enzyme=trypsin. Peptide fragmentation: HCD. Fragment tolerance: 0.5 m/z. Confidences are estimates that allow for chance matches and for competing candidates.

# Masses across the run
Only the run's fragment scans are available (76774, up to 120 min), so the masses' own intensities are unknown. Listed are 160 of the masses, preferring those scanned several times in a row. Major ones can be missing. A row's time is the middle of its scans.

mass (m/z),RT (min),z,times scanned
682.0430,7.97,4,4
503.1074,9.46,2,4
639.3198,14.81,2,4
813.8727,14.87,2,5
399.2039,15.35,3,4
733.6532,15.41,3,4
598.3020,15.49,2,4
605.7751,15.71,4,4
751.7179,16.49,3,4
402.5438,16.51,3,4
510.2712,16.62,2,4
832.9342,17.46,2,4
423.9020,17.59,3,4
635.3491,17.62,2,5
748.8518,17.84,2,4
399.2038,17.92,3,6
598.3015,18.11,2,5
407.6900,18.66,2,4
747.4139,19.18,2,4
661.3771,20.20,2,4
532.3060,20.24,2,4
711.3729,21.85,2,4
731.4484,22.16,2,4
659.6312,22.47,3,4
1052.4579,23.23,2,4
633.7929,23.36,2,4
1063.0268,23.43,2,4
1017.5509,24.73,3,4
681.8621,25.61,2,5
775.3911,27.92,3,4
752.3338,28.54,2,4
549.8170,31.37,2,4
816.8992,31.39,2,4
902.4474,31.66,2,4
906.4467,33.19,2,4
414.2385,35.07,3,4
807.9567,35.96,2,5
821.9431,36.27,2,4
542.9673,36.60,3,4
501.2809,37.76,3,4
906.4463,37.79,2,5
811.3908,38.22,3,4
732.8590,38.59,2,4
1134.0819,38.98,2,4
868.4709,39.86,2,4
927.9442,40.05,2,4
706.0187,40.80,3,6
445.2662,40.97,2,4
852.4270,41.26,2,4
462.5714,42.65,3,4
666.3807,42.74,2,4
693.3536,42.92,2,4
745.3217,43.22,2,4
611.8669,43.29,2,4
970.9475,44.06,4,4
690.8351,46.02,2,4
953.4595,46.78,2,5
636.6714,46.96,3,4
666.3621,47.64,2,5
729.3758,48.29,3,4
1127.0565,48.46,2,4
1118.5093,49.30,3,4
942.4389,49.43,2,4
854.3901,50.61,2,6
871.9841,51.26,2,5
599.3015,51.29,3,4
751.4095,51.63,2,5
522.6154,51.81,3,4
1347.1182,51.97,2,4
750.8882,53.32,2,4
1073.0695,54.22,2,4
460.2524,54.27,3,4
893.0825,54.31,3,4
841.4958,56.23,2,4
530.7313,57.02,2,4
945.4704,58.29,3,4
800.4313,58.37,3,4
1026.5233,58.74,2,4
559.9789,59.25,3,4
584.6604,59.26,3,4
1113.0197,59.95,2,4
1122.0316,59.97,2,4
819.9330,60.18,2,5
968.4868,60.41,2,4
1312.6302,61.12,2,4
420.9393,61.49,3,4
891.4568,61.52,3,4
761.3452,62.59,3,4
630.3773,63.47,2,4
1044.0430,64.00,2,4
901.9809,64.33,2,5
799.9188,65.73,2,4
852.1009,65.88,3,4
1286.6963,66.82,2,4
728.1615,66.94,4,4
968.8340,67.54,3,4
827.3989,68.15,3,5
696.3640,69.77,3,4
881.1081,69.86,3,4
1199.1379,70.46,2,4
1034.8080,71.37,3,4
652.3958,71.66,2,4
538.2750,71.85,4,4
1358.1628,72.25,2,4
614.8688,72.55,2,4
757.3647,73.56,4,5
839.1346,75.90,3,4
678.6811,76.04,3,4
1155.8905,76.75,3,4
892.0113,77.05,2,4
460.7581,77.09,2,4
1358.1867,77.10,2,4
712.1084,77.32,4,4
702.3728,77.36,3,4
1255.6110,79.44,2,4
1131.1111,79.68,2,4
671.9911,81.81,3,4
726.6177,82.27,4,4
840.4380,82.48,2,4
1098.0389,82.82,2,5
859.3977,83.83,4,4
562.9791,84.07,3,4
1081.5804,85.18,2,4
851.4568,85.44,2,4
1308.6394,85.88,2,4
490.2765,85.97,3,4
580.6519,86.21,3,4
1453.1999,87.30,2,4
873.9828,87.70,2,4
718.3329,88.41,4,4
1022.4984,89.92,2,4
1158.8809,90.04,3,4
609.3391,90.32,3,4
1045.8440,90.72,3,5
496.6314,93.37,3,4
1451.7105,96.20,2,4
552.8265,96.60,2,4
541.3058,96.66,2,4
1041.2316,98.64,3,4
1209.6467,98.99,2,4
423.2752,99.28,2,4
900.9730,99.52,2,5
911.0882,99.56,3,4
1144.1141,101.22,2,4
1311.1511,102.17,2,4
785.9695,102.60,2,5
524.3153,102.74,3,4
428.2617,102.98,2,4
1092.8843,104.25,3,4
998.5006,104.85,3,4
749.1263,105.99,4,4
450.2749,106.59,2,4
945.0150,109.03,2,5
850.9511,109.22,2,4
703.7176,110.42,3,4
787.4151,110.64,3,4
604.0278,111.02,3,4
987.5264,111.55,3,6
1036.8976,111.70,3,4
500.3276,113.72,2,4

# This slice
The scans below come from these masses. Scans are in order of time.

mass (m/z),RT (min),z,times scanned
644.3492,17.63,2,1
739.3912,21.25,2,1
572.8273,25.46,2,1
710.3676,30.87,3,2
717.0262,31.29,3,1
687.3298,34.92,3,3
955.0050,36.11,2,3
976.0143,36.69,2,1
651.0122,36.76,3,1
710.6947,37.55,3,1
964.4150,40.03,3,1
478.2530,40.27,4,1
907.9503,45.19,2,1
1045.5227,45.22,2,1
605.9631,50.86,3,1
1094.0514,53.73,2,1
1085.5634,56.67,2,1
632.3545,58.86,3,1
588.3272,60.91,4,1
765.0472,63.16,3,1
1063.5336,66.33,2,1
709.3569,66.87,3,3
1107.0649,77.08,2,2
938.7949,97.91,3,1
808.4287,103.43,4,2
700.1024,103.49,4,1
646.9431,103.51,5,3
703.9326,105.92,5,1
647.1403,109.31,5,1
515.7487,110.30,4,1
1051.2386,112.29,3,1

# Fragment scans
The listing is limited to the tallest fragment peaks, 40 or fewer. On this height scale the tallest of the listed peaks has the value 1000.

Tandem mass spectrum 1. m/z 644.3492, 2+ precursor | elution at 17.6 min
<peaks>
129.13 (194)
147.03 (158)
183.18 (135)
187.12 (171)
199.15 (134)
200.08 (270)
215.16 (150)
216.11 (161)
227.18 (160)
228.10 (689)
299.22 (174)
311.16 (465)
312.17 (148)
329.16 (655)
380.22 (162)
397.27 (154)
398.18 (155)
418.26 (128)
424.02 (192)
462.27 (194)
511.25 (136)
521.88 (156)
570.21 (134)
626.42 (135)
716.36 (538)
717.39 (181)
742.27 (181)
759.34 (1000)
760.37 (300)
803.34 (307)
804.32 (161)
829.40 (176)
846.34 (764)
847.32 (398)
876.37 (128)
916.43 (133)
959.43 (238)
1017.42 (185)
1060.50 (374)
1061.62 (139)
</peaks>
Candidate: LNTLSPAEGSK[Carbamyl]K
Match confidence: probable
Alternative assignments: none
Matched peaks: 129.13 y1-H2O | 147.03 y1 | 200.08 a2 | 228.10 b2 | 311.16 b3-H2O | 329.16 b3 | 380.22 y7²⁺ | 462.27 y4 | 511.25 b5-H2O | 521.88 y10-H2O²⁺ | 626.42 b6 | 742.27 y7-NH3 | 759.34 y7 | 760.37 y7 iso1 | 829.40 y8-NH3 | 846.34 y8 | 847.32 y8 iso1 | 959.43 y9 | 1060.50 y10 | 1061.62 y10 iso1

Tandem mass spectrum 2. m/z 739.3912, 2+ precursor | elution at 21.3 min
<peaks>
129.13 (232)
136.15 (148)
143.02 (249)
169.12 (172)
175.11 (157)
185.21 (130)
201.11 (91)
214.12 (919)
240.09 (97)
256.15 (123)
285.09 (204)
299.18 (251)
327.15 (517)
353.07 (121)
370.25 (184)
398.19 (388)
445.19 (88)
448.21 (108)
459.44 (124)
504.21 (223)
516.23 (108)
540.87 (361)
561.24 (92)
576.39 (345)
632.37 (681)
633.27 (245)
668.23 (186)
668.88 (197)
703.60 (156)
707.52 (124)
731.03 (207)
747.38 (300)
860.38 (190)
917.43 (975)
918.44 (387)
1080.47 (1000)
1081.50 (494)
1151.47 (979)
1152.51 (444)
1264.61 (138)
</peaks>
Candidate: AAALAYGLDKGTGNR
Match confidence: confident
Alternative assignments: none
Matched peaks: 136.15 imm. Y | 143.02 b2 | 175.11 y1 | 214.12 b3 | 299.18 a4 | 327.15 b4 | 370.25 a5 | 398.19 b5 | 459.44 y9²⁺ | 504.21 y5 | 516.23 b11²⁺ | 540.87 y10²⁺ | 561.24 b6 | 576.39 y11²⁺ | 632.37 y6 | 633.27 y6 iso1 | 668.23 y13²⁺ | 747.38 y7 | 860.38 y8 | 917.43 y9 | 918.44 y9 iso1 | 1080.47 y10 | 1081.50 y10 iso1 | 1151.47 y11 | 1152.51 y11 iso1 | 1264.61 y12

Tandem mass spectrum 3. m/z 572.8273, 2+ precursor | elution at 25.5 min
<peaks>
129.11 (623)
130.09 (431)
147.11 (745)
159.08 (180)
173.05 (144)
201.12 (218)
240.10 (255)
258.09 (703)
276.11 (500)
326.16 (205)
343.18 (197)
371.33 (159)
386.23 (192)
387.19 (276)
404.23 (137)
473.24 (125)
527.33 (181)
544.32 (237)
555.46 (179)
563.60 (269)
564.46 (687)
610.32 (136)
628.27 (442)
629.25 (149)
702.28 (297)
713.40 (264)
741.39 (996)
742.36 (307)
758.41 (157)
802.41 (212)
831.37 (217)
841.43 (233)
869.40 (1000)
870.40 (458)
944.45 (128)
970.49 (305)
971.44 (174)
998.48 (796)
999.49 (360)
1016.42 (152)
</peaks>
Candidate: WRALTLQEK
Match confidence: confident
Alternative assignments: none
Matched peaks: 129.11 y1-H2O | 147.11 y1 | 258.09 y2-H2O | 276.11 y2 | 326.16 b2-NH3 | 343.18 b2 | 371.33 b6²⁺ | 386.23 a3 | 387.19 y3-NH3 | 404.23 y3 | 527.33 b4 | 563.60 parent-H2O²⁺ | 610.32 b5-H2O | 628.27 b5 | 629.25 b5 iso1 | 713.40 y6-H2O or a6 | 741.39 b6 | 742.36 b6 iso1 | 802.41 y7 | 841.43 a7 | 869.40 b7 | 870.40 b7 iso1 | 998.48 b8 | 999.49 b8 iso1

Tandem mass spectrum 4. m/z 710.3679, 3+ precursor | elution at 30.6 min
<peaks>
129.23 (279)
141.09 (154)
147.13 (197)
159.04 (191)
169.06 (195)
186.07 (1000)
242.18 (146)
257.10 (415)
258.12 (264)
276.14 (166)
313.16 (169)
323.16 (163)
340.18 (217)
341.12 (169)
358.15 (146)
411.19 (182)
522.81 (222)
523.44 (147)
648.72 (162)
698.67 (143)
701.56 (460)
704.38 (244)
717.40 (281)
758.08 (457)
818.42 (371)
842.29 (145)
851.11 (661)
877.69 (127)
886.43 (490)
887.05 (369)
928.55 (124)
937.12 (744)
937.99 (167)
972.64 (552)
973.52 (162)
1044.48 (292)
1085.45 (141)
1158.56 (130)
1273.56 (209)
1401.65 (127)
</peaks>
Candidate: ANATAWLKDNPETAKEIEK
Match confidence: confident
Alternative assignments: none
Matched peaks: 129.23 b3²⁺ or y1-H2O | 147.13 y1 | 159.04 imm. W | 169.06 b2-NH3 | 186.07 b2 | 257.10 b3 | 276.14 y2 | 340.18 b4-H2O | 358.15 b4 | 411.19 b5-H2O | 522.81 y9²⁺ | 648.72 y17³⁺ | 701.56 y12²⁺ | 704.38 parent-H2O³⁺ | 717.40 y6 | 758.08 y13²⁺ | 818.42 y7 | 851.11 y14²⁺ | 886.43 y15²⁺ | 937.12 y16²⁺ | 972.64 y17²⁺ | 1044.48 y9 | 1085.45 b10 | 1158.56 y10 | 1273.56 y11 | 1401.65 y12

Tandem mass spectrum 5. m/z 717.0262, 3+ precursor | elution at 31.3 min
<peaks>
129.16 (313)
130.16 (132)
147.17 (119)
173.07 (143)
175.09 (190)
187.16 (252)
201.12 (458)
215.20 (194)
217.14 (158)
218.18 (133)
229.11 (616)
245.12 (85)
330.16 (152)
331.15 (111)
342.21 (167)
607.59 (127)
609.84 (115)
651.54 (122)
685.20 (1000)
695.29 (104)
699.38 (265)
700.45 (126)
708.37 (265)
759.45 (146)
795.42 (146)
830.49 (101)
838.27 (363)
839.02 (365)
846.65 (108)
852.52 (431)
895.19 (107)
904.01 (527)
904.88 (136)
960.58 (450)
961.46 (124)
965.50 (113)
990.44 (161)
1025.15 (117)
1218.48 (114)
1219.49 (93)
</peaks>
Candidate: VEIMSASEGEHGGYKEIIAK as its M+1 isotope
Match confidence: confident
Alternative assignments: none
Matched peaks: 129.16 y1-H2O | 147.17 y1 | 201.12 a2 | 218.18 y2 | 229.11 b2 | 342.21 b3 | 651.54 y12²⁺ | 759.45 y14²⁺ | 838.27 y16²⁺ | 904.01 y17²⁺ | 960.58 y18²⁺ | 1025.15 y19²⁺

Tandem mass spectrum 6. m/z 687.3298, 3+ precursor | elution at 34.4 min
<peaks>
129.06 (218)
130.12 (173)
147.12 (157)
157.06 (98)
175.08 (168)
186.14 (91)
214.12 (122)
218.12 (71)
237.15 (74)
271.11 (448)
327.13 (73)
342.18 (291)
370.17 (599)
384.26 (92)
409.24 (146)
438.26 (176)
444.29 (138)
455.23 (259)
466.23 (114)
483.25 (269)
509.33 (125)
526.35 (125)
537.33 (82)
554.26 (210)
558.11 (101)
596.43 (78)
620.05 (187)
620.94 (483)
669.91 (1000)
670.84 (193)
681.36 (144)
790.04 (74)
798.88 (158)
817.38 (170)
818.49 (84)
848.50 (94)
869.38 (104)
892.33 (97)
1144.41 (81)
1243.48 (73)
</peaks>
Candidate: TTGEHEVN[Deamidated]FQVHSEVFAK
Match confidence: likely
Alternative assignments: none
Matched peaks: 129.06 y1-H2O | 147.12 y1 | 175.08 a2 | 218.12 y2 | 409.24 y7²⁺ | 526.35 b5 | 558.11 y14³⁺ | 596.43 y10²⁺ | 620.05 y16³⁺ | 681.36 parent-H2O³⁺ | 790.04 b14-H2O²⁺ | 798.88 b14²⁺ | 817.38 y7 | 818.49 y7 iso1 | 848.50 b15²⁺ | 869.38 b8 | 1144.41 b10 | 1243.48 b11

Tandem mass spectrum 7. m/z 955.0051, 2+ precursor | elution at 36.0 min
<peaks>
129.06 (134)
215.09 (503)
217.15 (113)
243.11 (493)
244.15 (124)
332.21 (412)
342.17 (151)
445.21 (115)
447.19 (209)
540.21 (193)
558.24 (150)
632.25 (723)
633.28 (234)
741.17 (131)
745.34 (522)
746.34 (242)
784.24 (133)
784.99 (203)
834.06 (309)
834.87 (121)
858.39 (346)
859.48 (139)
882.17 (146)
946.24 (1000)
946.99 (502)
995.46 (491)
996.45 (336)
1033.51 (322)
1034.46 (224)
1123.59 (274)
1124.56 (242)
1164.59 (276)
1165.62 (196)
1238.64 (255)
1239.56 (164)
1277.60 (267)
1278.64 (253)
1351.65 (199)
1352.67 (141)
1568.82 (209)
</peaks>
Candidate: EIVSELDKHIIGQDNAK
Match confidence: confident
Alternative assignments: none
Matched peaks: 129.06 y1-H2O | 215.09 a2 | 243.11 b2 | 332.21 y3 | 342.17 b3 | 447.19 y4 | 540.21 b5-H2O | 558.24 b5 | 632.25 y6 | 633.28 y6 iso1 | 741.17 y13²⁺ | 745.34 y7 | 746.34 y7 iso1 | 784.24 y14²⁺ | 834.06 y15²⁺ | 858.39 y8 | 859.48 y8 iso1 | 946.24 parent-H2O²⁺ | 995.46 y9 | 996.45 y9 iso1 | 1033.51 b9-H2O | 1123.59 y10 | 1124.56 y10 iso1 | 1164.59 b10 | 1165.62 b10 iso1 | 1238.64 y11 | 1239.56 y11 iso1 | 1277.60 b11 | 1278.64 b11 iso1 | 1351.65 y12 | 1352.67 y12 iso1

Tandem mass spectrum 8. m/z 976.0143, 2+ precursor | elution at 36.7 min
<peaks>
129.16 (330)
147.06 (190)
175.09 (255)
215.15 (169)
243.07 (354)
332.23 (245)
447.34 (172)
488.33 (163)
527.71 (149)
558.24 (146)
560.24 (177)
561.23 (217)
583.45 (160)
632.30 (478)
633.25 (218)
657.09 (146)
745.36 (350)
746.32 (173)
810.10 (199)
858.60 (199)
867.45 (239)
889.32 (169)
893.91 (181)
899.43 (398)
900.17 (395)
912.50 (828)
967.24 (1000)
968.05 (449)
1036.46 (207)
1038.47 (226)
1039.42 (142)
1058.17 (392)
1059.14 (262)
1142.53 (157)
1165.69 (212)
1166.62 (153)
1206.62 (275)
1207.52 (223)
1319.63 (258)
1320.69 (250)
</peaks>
Relative to scan 7, the neutral mass is about 42.02 Da heavier. The peaks in common include that scan's b2, b5, y3, y4, y6 and y7. Shifted by that mass: scan 7's b10 to 1206.62, b11 to 1319.63, y10 to 1165.69.
Candidate: EIVSELDK[Acetyl]HIIGQDNAK
Match confidence: probable
Alternative assignments: none
Matched peaks: 129.16 y1-H2O | 147.06 y1 | 215.15 a2 | 243.07 b2 | 332.23 y3 | 447.34 y4 | 558.24 b5 | 583.45 y10²⁺ | 632.30 y6 | 633.25 y6 iso1 | 745.36 y7 | 746.32 y7 iso1 | 858.60 y8 or b15-H2O²⁺ | 867.45 b15²⁺ | 967.24 parent-H2O²⁺ | 1165.69 y10 | 1166.62 y10 iso1 | 1206.62 b10 | 1207.52 b10 iso1 | 1319.63 b11 | 1320.69 b11 iso1

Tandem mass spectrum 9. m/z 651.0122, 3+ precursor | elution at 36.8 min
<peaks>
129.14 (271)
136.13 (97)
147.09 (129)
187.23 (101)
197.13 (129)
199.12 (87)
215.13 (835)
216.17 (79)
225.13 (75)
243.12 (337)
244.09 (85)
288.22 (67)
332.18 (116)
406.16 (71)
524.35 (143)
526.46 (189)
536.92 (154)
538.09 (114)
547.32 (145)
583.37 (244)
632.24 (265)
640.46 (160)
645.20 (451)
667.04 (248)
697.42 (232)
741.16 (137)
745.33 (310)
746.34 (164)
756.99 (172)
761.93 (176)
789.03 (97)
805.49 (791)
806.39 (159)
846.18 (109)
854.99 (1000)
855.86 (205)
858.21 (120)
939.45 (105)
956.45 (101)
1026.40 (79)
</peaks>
The same neutral mass as scan 8, in a different charge state and at about the same time. Shared peaks include scan 8's b2, y1, y3, y6, y7 and y10²⁺.
Candidate: EIVSELDK[Acetyl]HIIGQDNAK
Match confidence: probable
Alternative assignments: none
Matched peaks: 129.14 y1-H2O | 147.09 y1 | 215.13 a2 | 225.13 b2-H2O | 243.12 b2 | 288.22 y5²⁺ | 332.18 y3 | 547.32 b9²⁺ | 583.37 y10²⁺ | 632.24 y6 | 645.20 parent-H2O³⁺ | 697.42 y12²⁺ | 745.33 y7 | 746.34 y7 iso1 | 761.93 y13²⁺ | 805.49 y14²⁺ | 854.99 y15²⁺ | 939.45 b8-NH3 | 956.45 b8

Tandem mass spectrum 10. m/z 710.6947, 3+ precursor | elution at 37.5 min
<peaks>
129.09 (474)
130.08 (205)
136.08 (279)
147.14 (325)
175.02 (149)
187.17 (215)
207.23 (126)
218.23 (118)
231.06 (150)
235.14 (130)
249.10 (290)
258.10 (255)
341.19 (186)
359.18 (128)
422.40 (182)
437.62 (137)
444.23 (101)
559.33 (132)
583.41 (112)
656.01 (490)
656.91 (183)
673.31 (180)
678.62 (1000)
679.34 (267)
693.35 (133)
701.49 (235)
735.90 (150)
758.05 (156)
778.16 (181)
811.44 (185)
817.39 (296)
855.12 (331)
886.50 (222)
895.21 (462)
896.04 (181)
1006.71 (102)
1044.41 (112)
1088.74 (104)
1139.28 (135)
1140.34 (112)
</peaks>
Relative to scan 4, the neutral mass is about 0.98 Da heavier. The peaks in common include scan 4's y1, y9, y12²⁺, y13²⁺ and y15²⁺.
Candidate: AN[Deamidated]ATAWLKDNPETAKEIEK
Match confidence: probable
Alternative assignments: none
Matched peaks: 129.09 y1-H2O | 147.14 y1 | 187.17 b2 | 258.10 b3 | 341.19 b4-H2O | 359.18 b4 | 583.41 b11-H2O²⁺ | 701.49 y12²⁺ | 758.05 y13²⁺ | 886.50 y15²⁺ | 1044.41 y9

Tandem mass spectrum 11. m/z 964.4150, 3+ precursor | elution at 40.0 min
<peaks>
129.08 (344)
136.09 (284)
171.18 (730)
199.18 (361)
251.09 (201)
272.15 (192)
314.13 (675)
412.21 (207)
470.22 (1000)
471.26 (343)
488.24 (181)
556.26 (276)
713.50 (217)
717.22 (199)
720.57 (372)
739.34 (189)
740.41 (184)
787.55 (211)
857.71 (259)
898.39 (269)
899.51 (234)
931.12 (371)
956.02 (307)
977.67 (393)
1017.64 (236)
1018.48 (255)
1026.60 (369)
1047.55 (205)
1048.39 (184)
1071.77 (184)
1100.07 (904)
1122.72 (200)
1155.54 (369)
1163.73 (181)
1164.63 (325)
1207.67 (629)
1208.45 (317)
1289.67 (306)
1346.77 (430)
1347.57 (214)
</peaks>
Candidate: VVDYSQFQESDDADEDYGRDSGPPAK as its M+1 isotope
Match confidence: possible
Alternative assignments: none
Matched peaks: 129.08 y1-H2O | 136.09 imm. Y | 171.18 a2 | 199.18 b2 | 314.13 b3 | 412.21 y4 | 556.26 y6 | 739.34 y14²⁺ | 931.12 y25³⁺ | 1017.64 y19-H2O²⁺ | 1026.60 y19²⁺ | 1047.55 y10 | 1100.07 y20²⁺ | 1163.73 y21²⁺ | 1207.67 y22²⁺ | 1346.77 y24²⁺

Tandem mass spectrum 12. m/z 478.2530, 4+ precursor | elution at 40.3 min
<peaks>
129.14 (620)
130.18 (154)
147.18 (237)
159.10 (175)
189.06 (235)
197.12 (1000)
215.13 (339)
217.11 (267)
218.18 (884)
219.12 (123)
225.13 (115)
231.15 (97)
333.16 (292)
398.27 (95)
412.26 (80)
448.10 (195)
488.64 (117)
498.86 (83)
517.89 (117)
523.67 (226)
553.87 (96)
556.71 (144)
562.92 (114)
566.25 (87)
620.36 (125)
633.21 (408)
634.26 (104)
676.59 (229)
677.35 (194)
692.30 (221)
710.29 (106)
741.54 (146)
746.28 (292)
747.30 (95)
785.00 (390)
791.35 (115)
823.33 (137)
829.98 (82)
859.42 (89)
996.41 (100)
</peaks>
Relative to scan 9, the neutral mass is about 41.03 Da lighter. Shared peaks include that scan's y1. Moved by the same mass, divided by the ion's charge: scan 9's y10²⁺ to 562.92, y13²⁺ to 741.54, y14²⁺ to 785.00.
Candidate: EIVSELDKHIIGQDN[Deamidated]AK
Match confidence: confident
Alternative assignments: none
Matched peaks: 129.14 y1-H2O | 147.18 y1 | 215.13 a2 | 218.18 y2 | 225.13 b2-H2O | 333.16 y3 | 448.10 y4 | 498.86 y9²⁺ | 523.67 y14³⁺ | 553.87 y10-H2O²⁺ | 556.71 y15³⁺ | 562.92 y10²⁺ | 620.36 y11²⁺ | 633.21 y6 | 634.26 y6 iso1 | 741.54 y13²⁺ | 746.28 y7 | 747.30 y7 iso1 | 785.00 y14²⁺ | 859.42 y8 | 996.41 y9

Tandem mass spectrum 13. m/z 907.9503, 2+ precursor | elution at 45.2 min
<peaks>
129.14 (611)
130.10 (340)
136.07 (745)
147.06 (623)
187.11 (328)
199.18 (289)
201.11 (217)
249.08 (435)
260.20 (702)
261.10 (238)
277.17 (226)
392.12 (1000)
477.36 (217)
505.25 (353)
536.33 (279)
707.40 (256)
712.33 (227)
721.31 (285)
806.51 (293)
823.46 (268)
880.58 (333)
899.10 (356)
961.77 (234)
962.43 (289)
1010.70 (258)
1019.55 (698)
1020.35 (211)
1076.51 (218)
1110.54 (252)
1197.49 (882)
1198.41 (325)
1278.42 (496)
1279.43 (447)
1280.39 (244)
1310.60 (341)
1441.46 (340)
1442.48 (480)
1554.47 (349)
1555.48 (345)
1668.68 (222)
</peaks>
Candidate: YLDLISNDESRNTFK
Match confidence: probable
Alternative assignments: none
Matched peaks: 129.14 y1-H2O | 147.06 y1 | 249.08 a2 | 277.17 b2 | 392.12 b3 | 477.36 a4 | 505.25 b4 | 712.33 y12²⁺ | 899.10 parent-H2O²⁺ | 1110.54 y9 | 1197.49 y10 | 1198.41 y10 iso1 | 1310.60 y11 | 1668.68 b14

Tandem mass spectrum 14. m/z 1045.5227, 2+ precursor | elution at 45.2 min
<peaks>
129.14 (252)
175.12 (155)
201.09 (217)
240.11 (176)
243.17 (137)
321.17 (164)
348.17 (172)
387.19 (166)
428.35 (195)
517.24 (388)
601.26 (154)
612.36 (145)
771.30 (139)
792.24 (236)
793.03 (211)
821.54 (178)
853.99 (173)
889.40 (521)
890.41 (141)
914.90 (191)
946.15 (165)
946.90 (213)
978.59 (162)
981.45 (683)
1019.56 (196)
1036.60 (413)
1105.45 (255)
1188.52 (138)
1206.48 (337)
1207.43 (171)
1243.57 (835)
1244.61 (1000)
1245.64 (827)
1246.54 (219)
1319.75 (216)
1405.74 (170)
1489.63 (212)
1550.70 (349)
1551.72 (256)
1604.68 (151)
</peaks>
Candidate: unknown

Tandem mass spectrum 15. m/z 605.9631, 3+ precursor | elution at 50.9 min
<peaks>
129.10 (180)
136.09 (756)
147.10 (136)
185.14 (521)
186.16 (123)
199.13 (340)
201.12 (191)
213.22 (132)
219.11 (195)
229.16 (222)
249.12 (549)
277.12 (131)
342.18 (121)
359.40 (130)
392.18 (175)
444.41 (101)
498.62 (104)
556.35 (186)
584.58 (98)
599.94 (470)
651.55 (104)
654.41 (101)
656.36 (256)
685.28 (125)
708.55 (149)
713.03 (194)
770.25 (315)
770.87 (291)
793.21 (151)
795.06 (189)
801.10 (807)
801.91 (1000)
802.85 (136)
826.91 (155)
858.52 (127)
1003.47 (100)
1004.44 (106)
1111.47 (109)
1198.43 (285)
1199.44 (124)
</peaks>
Relative to scan 13, this peptide measures about 0.98 Da heavier. Shared peaks include scan 13's b2, b3 and y1.
Candidate: YLDLISN[Deamidated]DESRNTFK
Match confidence: probable
Alternative assignments: YLDLISNDESRN[Deamidated]TFK - unlikely
Matched peaks (best match): 129.10 y1-H2O | 136.09 imm. Y | 147.10 y1 | 249.12 a2 | 277.12 b2 | 392.18 b3 | 498.62 y8²⁺ | 556.35 y9²⁺ | 599.94 y10²⁺ | 654.41 b11²⁺ | 656.36 y11²⁺ | 713.03 y12²⁺ | 770.25 y13²⁺ | 1111.47 y9 | 1198.43 y10 | 1199.44 y10 iso1

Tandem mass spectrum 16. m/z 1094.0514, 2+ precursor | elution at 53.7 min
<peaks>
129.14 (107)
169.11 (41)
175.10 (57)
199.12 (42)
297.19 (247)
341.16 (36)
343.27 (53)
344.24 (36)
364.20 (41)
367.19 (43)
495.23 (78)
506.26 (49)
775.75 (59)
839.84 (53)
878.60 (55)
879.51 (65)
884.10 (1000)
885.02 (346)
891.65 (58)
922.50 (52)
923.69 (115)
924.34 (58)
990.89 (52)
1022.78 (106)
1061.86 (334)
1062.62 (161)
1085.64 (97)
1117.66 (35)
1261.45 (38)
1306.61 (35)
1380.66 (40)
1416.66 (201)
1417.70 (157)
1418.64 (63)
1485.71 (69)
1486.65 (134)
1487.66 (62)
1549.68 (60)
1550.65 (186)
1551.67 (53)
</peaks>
Candidate: AAPTPAKPM[Oxidation]GPN[Deamidated]DYMVIGLAR
Match confidence: likely
Alternative assignments: none
Matched peaks: 175.10 y1 | 775.75 y14²⁺ | 839.84 y15²⁺ | 922.50 y8 | 923.69 y17²⁺ | 1022.78 y19²⁺ | 1306.61 y12 | 1550.65 y14 | 1551.67 y14 iso1

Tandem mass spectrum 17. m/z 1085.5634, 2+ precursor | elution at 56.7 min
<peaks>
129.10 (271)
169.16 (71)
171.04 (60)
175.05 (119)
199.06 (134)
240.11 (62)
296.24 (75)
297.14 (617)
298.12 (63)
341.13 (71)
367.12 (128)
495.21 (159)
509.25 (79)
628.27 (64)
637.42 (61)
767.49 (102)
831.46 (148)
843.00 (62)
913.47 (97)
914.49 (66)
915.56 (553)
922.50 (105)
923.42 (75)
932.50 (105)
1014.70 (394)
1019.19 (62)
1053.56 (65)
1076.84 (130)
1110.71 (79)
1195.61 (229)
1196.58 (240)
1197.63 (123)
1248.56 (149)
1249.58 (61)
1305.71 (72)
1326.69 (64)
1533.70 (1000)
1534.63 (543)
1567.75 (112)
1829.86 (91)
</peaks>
Candidate: AAPTPAKPMGPNDYMVIGLAR
Match confidence: confident
Alternative assignments: none
Matched peaks: 175.05 y1 | 240.11 b3 | 341.13 b4 | 509.25 b6 | 628.27 y6 | 637.42 b7 | 767.49 y14²⁺ | 831.46 y15²⁺ | 915.56 y17²⁺ | 922.50 y8 | 923.42 y8 iso1 | 1014.70 y19²⁺ | 1076.84 parent-H2O²⁺ | 1248.56 y11 or b13 | 1305.71 y12 | 1533.70 y14 | 1534.63 y14 iso1 | 1829.86 y17

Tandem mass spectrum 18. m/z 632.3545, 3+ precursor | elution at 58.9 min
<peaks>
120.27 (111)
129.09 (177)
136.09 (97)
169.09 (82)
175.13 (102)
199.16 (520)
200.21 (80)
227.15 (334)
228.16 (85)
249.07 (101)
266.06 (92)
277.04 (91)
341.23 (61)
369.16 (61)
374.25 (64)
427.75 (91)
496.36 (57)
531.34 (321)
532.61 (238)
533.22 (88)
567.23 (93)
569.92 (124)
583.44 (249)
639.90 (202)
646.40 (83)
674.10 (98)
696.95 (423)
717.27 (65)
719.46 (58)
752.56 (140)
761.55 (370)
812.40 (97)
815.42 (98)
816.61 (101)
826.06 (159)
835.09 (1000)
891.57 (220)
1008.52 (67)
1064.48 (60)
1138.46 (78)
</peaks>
Candidate: ILFENLTPLHAN[Deamidated]SRLR
Match confidence: confident
Alternative assignments: none
Matched peaks: 120.27 imm. F | 175.13 y1 | 199.16 a2 | 227.15 b2 | 266.06 y4²⁺ | 374.25 b3 | 427.75 y7²⁺ | 531.34 y4 | 532.61 y9²⁺ | 583.44 y10²⁺ | 639.90 y11²⁺ | 646.40 y5 | 674.10 b12-H2O²⁺ | 696.95 y12²⁺ | 717.27 y6 | 752.56 y13-H2O²⁺ | 761.55 y13²⁺ | 826.06 y14-H2O²⁺ | 835.09 y14²⁺ | 891.57 y15²⁺ | 1064.48 y9

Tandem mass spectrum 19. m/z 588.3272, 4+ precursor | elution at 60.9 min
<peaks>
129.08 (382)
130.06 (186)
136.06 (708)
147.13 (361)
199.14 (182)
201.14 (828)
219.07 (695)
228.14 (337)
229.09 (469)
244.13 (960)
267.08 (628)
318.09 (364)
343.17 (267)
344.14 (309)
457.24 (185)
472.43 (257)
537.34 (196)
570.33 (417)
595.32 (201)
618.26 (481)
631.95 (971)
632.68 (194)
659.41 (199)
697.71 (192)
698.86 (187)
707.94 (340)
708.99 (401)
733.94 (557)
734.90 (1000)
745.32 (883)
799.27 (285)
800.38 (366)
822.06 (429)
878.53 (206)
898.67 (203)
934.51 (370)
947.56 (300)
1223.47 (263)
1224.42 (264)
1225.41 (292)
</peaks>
Candidate: MQTPHILIVEDELVTRNTLK
Match confidence: probable
Alternative assignments: none
Matched peaks: 129.08 y1-H2O | 147.13 y1 | 343.17 b3-H2O or y3-H2O | 344.14 b3-NH3 or y3-NH3 | 457.24 y4-H2O | 537.34 y9²⁺ | 595.32 b5 | 631.95 y16³⁺ | 659.41 y11²⁺ | 697.71 b18³⁺ or y18³⁺ | 708.99 y12²⁺ | 822.06 y14²⁺ | 878.53 y15²⁺ | 934.51 b8

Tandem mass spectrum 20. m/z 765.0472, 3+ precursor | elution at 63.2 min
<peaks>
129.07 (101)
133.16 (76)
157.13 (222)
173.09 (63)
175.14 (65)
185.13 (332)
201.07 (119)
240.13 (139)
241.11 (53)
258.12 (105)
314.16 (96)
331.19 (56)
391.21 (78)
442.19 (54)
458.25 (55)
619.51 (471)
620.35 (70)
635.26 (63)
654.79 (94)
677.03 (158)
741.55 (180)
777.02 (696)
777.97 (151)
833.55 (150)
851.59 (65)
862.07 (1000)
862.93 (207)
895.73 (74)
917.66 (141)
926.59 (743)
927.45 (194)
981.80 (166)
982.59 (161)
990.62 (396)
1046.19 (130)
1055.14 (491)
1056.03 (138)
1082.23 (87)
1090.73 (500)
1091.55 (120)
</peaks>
Candidate: IAEQEGIAEDGYRLIMNTNR
Match confidence: confident
Alternative assignments: none
Matched peaks: 157.13 a2 or y1-H2O | 175.14 y1 | 185.13 b2 | 314.16 b3 | 442.19 b4 | 619.51 y10²⁺ | 635.26 y5 | 677.03 y11²⁺ | 741.55 y12²⁺ or b7 | 777.02 y13²⁺ | 833.55 y14²⁺ | 862.07 y15²⁺ | 895.73 b16²⁺ | 917.66 y16-H2O²⁺ | 926.59 y16²⁺ | 990.62 y17²⁺ | 1046.19 y18-H2O²⁺ | 1055.14 y18²⁺ | 1090.73 y19²⁺

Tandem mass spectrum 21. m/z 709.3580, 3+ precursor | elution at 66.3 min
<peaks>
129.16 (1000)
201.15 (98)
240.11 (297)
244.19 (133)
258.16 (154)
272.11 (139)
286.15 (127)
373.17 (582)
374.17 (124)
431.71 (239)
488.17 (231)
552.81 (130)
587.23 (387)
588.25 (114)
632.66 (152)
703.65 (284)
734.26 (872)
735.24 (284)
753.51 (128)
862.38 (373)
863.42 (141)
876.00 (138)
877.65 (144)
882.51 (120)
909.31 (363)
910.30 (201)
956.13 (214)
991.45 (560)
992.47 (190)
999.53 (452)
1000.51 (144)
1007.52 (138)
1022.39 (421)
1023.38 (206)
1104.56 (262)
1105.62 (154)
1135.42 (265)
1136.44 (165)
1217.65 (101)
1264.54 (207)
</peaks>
Candidate: KSFNDDAMLIEKFVDTPR
Match confidence: confident
Alternative assignments: none
Matched peaks: 272.11 y2 | 373.17 y3 | 374.17 y3 iso1 | 431.71 y7²⁺ | 488.17 y4 | 552.81 y9²⁺ | 587.23 y5 | 588.25 y5 iso1 | 632.66 b11²⁺ | 703.65 parent-H2O³⁺ | 734.26 y6 | 735.24 y6 iso1 | 862.38 y7 | 863.42 y7 iso1 | 877.65 b15²⁺ | 882.51 y15²⁺ | 909.31 b8 | 910.30 b8 iso1 | 956.13 y16²⁺ | 991.45 y8 | 992.47 y8 iso1 | 999.53 y17²⁺ | 1022.39 b9 | 1023.38 b9 iso1 | 1104.56 y9 | 1105.62 y9 iso1 | 1135.42 b10 | 1136.44 b10 iso1 | 1217.65 y10 | 1264.54 b11

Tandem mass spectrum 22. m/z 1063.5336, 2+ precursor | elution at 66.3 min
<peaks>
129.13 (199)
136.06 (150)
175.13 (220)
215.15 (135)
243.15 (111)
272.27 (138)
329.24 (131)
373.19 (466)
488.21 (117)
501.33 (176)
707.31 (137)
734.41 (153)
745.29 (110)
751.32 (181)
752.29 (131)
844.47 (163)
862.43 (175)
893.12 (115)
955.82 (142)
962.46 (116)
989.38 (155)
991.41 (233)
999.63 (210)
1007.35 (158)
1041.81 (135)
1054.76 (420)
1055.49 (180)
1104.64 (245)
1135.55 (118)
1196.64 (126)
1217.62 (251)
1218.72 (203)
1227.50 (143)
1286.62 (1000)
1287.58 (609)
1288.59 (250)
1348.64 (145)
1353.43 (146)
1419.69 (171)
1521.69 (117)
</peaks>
Same neutral mass as scan 21, at another charge and at about the same time. The peaks in common include that scan's y4, y6, y7, y8, y9, y10, y16²⁺ and y17²⁺.
Candidate: KSFNDDAMLIEKFVDTPR
Match confidence: confident
Alternative assignments: none
Matched peaks: 175.13 y1 | 272.27 y2 | 373.19 y3 | 488.21 y4 | 707.31 b6 | 734.41 y6 | 844.47 y7-H2O | 862.43 y7 | 955.82 y16²⁺ | 991.41 y8 | 999.63 y17²⁺ | 1054.76 parent-H2O²⁺ | 1104.64 y9 | 1135.55 b10 | 1217.62 y10 | 1218.72 y10 iso1 | 1348.64 y11 | 1419.69 y12 | 1521.69 b13-H2O

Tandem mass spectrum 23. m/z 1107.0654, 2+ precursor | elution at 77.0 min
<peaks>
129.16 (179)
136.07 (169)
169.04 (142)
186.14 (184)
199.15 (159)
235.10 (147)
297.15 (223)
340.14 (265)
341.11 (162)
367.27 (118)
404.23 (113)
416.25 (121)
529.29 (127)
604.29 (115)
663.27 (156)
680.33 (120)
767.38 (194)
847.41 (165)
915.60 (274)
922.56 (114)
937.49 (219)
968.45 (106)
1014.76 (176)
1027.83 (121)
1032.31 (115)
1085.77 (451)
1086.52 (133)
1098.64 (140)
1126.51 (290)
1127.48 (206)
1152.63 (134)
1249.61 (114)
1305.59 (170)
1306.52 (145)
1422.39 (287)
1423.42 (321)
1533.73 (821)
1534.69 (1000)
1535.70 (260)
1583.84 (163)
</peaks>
Candidate: not identified

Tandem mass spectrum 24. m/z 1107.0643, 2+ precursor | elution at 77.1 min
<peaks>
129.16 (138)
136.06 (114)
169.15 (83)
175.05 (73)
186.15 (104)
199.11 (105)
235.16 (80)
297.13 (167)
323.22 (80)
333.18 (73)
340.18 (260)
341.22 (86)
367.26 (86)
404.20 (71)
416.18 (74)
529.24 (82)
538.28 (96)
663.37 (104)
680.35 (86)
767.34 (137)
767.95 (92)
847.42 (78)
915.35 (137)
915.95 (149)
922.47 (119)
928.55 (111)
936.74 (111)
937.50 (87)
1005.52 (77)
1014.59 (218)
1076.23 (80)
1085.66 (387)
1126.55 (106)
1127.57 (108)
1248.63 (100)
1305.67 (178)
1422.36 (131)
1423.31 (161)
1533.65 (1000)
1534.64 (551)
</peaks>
Candidate: [Carbamyl]-AAPTPAKPMGPNDYMVIGLAR
Match confidence: unlikely
Alternative assignments: AAPTPAK[Carbamyl]PMGPNDYMVIGLAR - unlikely
Matched peaks (best match): 136.06 imm. Y | 175.05 y1 | 186.15 b2 | 416.18 y4 | 529.24 y5 | 663.37 b7-NH3 | 680.35 b7 | 767.34 y14²⁺ | 915.95 y17²⁺ | 922.47 y8 | 1005.52 y19-H2O²⁺ | 1014.59 y19²⁺ | 1248.63 y11 | 1305.67 y12 | 1533.65 y14 | 1534.64 y14 iso1

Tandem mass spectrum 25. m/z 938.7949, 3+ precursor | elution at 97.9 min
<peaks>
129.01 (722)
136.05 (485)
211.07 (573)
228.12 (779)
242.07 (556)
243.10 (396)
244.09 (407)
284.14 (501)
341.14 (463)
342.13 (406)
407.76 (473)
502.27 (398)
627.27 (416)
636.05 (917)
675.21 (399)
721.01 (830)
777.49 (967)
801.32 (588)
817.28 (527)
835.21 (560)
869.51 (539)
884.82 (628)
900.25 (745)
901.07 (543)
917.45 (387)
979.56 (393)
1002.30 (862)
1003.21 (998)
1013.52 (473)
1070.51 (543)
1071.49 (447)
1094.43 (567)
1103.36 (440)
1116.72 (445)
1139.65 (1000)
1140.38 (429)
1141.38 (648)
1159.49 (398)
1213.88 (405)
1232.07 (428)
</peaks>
Candidate: LGAM[Oxidation]ATIN[Deamidated]QVIDQETAQLVAEEMGHK
Match confidence: unlikely
Alternative assignments: LGAM[Oxidation]ATINQ[Deamidated]VIDQETAQLVAEEMGHK - unlikely; LGAM[Oxidation]ATINQVIDQ[Deamidated]ETAQLVAEEMGHK - unlikely; LGAM[Oxidation]ATINQVIDQETAQLVAEEMGHK as its M+1 isotope - unlikely
Matched peaks (best match): 129.01 y1-H2O | 242.07 b3 | 284.14 y2 | 341.14 y3 | 801.32 y7 | 900.25 y8 or y16²⁺ | 917.45 b9 | 1013.52 y9 or y18²⁺ | 1141.38 y10 | 1213.88 y22²⁺

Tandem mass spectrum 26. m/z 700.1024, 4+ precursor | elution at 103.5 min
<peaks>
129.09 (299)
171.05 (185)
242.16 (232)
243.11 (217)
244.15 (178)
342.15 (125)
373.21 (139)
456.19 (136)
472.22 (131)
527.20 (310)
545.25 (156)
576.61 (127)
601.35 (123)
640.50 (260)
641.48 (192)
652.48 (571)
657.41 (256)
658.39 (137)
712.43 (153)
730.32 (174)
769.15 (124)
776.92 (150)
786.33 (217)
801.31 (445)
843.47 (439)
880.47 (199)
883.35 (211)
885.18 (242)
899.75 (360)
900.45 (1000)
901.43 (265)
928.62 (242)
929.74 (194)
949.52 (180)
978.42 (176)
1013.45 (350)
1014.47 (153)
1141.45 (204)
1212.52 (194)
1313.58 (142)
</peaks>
Candidate: LGAMATINQVIDQETAQLVAEEMGHK
Match confidence: confident
Alternative assignments: none
Matched peaks: 129.09 y1-H2O | 171.05 b2 | 242.16 b3 | 373.21 b4 | 472.22 y4 | 527.20 b6-H2O | 545.25 b6 | 601.35 y5 | 657.41 y12²⁺ | 730.32 y6 | 776.92 y14-H2O²⁺ | 786.33 y14²⁺ | 801.31 y7 | 843.47 y15²⁺ | 883.35 b9-NH3 or y8-NH3 | 899.75 y16²⁺ | 900.45 b9 or y8 | 949.52 y17²⁺ or b18²⁺ | 1013.45 y9 | 1014.47 y9 iso1 | 1141.45 y10 | 1212.52 y11 | 1313.58 y12

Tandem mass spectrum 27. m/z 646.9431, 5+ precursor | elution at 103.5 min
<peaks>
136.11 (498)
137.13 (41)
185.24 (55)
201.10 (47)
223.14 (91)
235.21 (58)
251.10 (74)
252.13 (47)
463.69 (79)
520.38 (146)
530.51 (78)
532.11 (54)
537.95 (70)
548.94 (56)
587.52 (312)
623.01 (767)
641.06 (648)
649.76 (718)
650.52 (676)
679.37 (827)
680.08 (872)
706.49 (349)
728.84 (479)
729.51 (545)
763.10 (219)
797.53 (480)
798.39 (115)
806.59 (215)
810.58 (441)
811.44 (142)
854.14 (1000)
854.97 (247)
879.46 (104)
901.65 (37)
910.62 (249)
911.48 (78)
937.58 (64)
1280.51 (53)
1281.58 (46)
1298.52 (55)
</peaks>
Candidate: HNERLEFLGDSILSYVIANALYHRFPR
Match confidence: confident
Alternative assignments: none
Matched peaks: 136.11 imm. Y | 235.21 b2-NH3 | 463.69 b7²⁺ | 520.38 b8²⁺ | 530.51 y8²⁺ | 537.95 b14³⁺ | 548.94 b9²⁺ | 587.52 y9²⁺ | 623.01 y10²⁺ | 649.76 b11²⁺ | 679.37 y11²⁺ | 706.49 b12²⁺ | 728.84 y12²⁺ | 763.10 b13²⁺ | 797.53 b14-H2O²⁺ | 806.59 b14²⁺ | 810.58 y13²⁺ | 854.14 y14²⁺ | 901.65 y15-H2O²⁺ | 910.62 y15²⁺ | 937.58 b16²⁺ | 1280.51 b11-H2O | 1298.52 b11

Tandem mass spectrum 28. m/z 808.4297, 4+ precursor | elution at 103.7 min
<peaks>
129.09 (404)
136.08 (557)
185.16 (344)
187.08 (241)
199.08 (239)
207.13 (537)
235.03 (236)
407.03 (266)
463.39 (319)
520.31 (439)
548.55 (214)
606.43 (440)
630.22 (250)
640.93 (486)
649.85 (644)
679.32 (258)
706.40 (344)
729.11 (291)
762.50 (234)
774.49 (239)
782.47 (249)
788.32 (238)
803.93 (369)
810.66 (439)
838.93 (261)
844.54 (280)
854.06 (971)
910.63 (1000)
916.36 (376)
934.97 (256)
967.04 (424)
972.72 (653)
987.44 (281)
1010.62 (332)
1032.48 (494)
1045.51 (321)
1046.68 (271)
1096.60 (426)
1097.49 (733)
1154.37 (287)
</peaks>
Same neutral mass as scan 27, at another charge and at about the same time. Shared peaks include that scan's b11²⁺, b12²⁺, y11²⁺, y12²⁺, y13²⁺, y14²⁺ and y15²⁺.
Candidate: HNERLEFLGDSILSYVIANALYHRFPR
Match confidence: probable
Alternative assignments: none
Matched peaks: 136.08 imm. Y | 235.03 b2-NH3 | 520.31 b8²⁺ or b4-NH3 | 606.43 b10²⁺ | 649.85 b11²⁺ | 679.32 y11²⁺ | 706.40 b12²⁺ | 729.11 y12²⁺ | 762.50 b6-NH3 or b13²⁺ | 803.93 parent-H2O⁴⁺ | 810.66 y13²⁺ | 854.06 y14²⁺ | 910.63 y15²⁺ | 967.04 y16²⁺ | 987.44 b25³⁺ | 1010.62 y17²⁺ | 1096.60 b9 or y19²⁺

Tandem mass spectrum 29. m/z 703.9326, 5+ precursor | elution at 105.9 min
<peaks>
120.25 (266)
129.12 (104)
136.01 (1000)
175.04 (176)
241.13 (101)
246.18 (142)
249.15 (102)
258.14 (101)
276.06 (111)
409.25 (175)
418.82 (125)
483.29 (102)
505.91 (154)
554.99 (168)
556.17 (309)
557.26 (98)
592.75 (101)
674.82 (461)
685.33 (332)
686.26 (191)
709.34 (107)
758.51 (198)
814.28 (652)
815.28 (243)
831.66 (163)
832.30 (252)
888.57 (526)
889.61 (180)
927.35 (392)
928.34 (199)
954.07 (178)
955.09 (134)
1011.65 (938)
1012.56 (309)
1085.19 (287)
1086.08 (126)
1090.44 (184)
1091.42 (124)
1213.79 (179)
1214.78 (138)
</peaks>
Candidate: SGRHIGLDELDNHAFLMDFQEYLEEFYAR
Match confidence: confident
Alternative assignments: none
Matched peaks: 136.01 imm. Y | 175.04 y1 | 246.18 y2 | 276.06 b5²⁺ | 409.25 y3 | 418.82 b8²⁺ | 483.29 b9²⁺ | 505.91 b14³⁺ | 554.99 b15³⁺ | 556.17 y4 | 557.26 y4 iso1 | 592.75 b16³⁺ | 685.33 y5 | 686.26 y5 iso1 | 758.51 b14²⁺ | 814.28 y6 | 815.28 y6 iso1 | 832.30 b15²⁺ | 888.57 b16²⁺ | 927.35 y7 | 928.34 y7 iso1 | 954.07 b17²⁺ | 1011.65 b18²⁺ | 1085.19 b19²⁺ | 1090.44 y8 | 1091.42 y8 iso1 | 1213.79 b21²⁺

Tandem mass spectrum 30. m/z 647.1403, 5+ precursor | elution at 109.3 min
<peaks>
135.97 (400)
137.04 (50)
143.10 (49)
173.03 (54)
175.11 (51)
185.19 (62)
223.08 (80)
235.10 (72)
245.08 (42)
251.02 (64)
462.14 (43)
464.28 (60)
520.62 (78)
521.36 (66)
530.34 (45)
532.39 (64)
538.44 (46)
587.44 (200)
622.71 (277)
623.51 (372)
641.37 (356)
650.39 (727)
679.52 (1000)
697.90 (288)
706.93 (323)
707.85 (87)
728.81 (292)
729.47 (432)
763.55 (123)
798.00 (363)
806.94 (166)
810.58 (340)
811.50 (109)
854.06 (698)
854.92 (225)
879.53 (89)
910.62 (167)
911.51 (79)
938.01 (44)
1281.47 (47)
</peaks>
Compared with scan 28, this peptide measures about 0.98 Da heavier. Shared peaks include scan 28's y11²⁺, y12²⁺, y13²⁺, y14²⁺ and y15²⁺.
Candidate: HN[Deamidated]ERLEFLGDSILSYVIANALYHRFPR
Match confidence: probable
Alternative assignments: none
Matched peaks: 135.97 imm. Y | 175.11 y1 | 235.10 b2-H2O | 464.28 b7²⁺ | 520.62 b8²⁺ | 530.34 y8²⁺ | 587.44 y9²⁺ | 622.71 y10²⁺ | 650.39 b11²⁺ | 679.52 y11²⁺ | 697.90 b12-H2O²⁺ | 706.93 b12²⁺ | 728.81 y12²⁺ | 763.55 b13²⁺ | 798.00 b14-H2O²⁺ | 806.94 b14²⁺ | 810.58 y13²⁺ | 854.06 y14²⁺ | 879.53 b15-H2O²⁺ | 910.62 y15²⁺ | 938.01 b16²⁺ | 1281.47 b11-H2O

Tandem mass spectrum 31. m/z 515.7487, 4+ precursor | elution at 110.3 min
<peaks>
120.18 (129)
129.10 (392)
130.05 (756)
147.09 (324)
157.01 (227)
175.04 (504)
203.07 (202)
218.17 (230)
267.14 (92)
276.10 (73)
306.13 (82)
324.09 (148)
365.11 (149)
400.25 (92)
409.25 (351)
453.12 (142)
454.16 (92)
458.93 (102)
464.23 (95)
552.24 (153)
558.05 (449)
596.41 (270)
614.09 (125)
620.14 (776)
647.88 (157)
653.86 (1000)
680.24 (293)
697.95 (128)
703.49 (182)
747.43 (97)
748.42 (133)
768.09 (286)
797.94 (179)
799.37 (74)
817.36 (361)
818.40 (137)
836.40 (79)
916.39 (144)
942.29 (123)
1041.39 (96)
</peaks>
Candidate: TTGEHEVN[Deamidated]FQVHSEVFAK
Match confidence: probable
Alternative assignments: TTGEHEVNFQ[Deamidated]VHSEVFAK - unlikely
Matched peaks (best match): 129.10 y1-H2O | 130.05 y1-NH3 | 147.09 y1 | 175.04 a2 | 203.07 b2 | 218.17 y2 | 365.11 y3 | 409.25 y7²⁺ | 458.93 y8²⁺ | 464.23 y4 | 558.05 y14³⁺ | 596.41 y10²⁺ | 620.14 y16³⁺ | 653.86 y11²⁺ | 680.24 y6 | 703.49 y12²⁺ | 768.09 y13²⁺ | 799.37 y7-H2O | 817.36 y7 | 818.40 y7 iso1 | 836.40 y14²⁺ | 916.39 y8

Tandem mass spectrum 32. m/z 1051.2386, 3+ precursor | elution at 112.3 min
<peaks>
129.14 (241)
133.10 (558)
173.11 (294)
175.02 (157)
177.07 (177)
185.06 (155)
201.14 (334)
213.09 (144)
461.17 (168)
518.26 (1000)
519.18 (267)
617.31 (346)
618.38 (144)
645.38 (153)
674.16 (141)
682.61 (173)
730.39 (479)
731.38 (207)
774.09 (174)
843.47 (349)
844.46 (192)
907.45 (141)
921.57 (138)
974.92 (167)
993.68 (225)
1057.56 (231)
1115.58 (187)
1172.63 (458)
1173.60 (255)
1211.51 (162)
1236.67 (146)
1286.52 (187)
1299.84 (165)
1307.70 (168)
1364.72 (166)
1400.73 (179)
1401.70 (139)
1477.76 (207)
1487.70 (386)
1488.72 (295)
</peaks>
Candidate: SIEPLK[Carbamyl]VALQDAGLSVSDIDDVILVGGQTR
Match confidence: unlikely
Alternative assignments: none
Matched peaks: 173.11 a2 | 175.02 y1 | 201.14 b2 | 461.17 y4 | 518.26 y5 | 519.18 y5 iso1 | 617.31 y6 | 618.38 y6 iso1 | 730.39 y7 | 731.38 y7 iso1 | 843.47 y8 | 844.46 y8 iso1 | 1057.56 y10 | 1172.63 y11 | 1173.60 y11 iso1 | 1211.51 b23²⁺ | 1400.73 y13 | 1401.70 y13 iso1 | 1487.70 y14 | 1488.72 y14 iso1

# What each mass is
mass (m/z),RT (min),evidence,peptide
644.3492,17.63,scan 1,LNTLSPAEGSK[Carbamyl]K
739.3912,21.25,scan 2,AAALAYGLDKGTGNR
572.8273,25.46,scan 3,WRALTLQEK
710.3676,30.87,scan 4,ANATAWLKDNPETAKEIEK
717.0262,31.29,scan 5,VEIMSASEGEHGGYKEIIAK as its M+1 isotope
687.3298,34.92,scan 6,TTGEHEVN[Deamidated]FQVHSEVFAK (uncertain)
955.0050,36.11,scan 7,EIVSELDKHIIGQDNAK
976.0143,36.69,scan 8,EIVSELDK[Acetyl]HIIGQDNAK
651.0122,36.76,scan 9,EIVSELDK[Acetyl]HIIGQDNAK
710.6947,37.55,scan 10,AN[Deamidated]ATAWLKDNPETAKEIEK
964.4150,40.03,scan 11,VVDYSQFQESDDADEDYGRDSGPPAK as its M+1 isotope (only a guess)
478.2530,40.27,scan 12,EIVSELDKHIIGQDN[Deamidated]AK
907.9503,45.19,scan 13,YLDLISNDESRNTFK
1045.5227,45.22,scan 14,unknown
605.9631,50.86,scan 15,YLDLISN[Deamidated]DESRNTFK (site uncertain)
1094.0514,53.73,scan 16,AAPTPAKPM[Oxidation]GPN[Deamidated]DYMVIGLAR (uncertain)
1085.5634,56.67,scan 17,AAPTPAKPMGPNDYMVIGLAR
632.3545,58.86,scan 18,ILFENLTPLHAN[Deamidated]SRLR
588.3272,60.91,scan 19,MQTPHILIVEDELVTRNTLK
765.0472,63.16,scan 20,IAEQEGIAEDGYRLIMNTNR
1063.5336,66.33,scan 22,KSFNDDAMLIEKFVDTPR
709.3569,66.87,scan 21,KSFNDDAMLIEKFVDTPR
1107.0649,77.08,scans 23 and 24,[Carbamyl]-AAPTPAKPMGPNDYMVIGLAR (only a guess)
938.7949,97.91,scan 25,LGAM[Oxidation]ATIN[Deamidated]QVIDQETAQLVAEEMGHK (only a guess)
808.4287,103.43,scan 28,HNERLEFLGDSILSYVIANALYHRFPR
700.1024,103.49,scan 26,LGAMATINQVIDQETAQLVAEEMGHK
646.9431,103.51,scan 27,HNERLEFLGDSILSYVIANALYHRFPR
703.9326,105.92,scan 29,SGRHIGLDELDNHAFLMDFQEYLEEFYAR
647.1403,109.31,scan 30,HN[Deamidated]ERLEFLGDSILSYVIANALYHRFPR
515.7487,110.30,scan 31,TTGEHEVN[Deamidated]FQVHSEVFAK (site uncertain)
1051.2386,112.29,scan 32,SIEPLK[Carbamyl]VALQDAGLSVSDIDDVILVGGQTR (only a guess)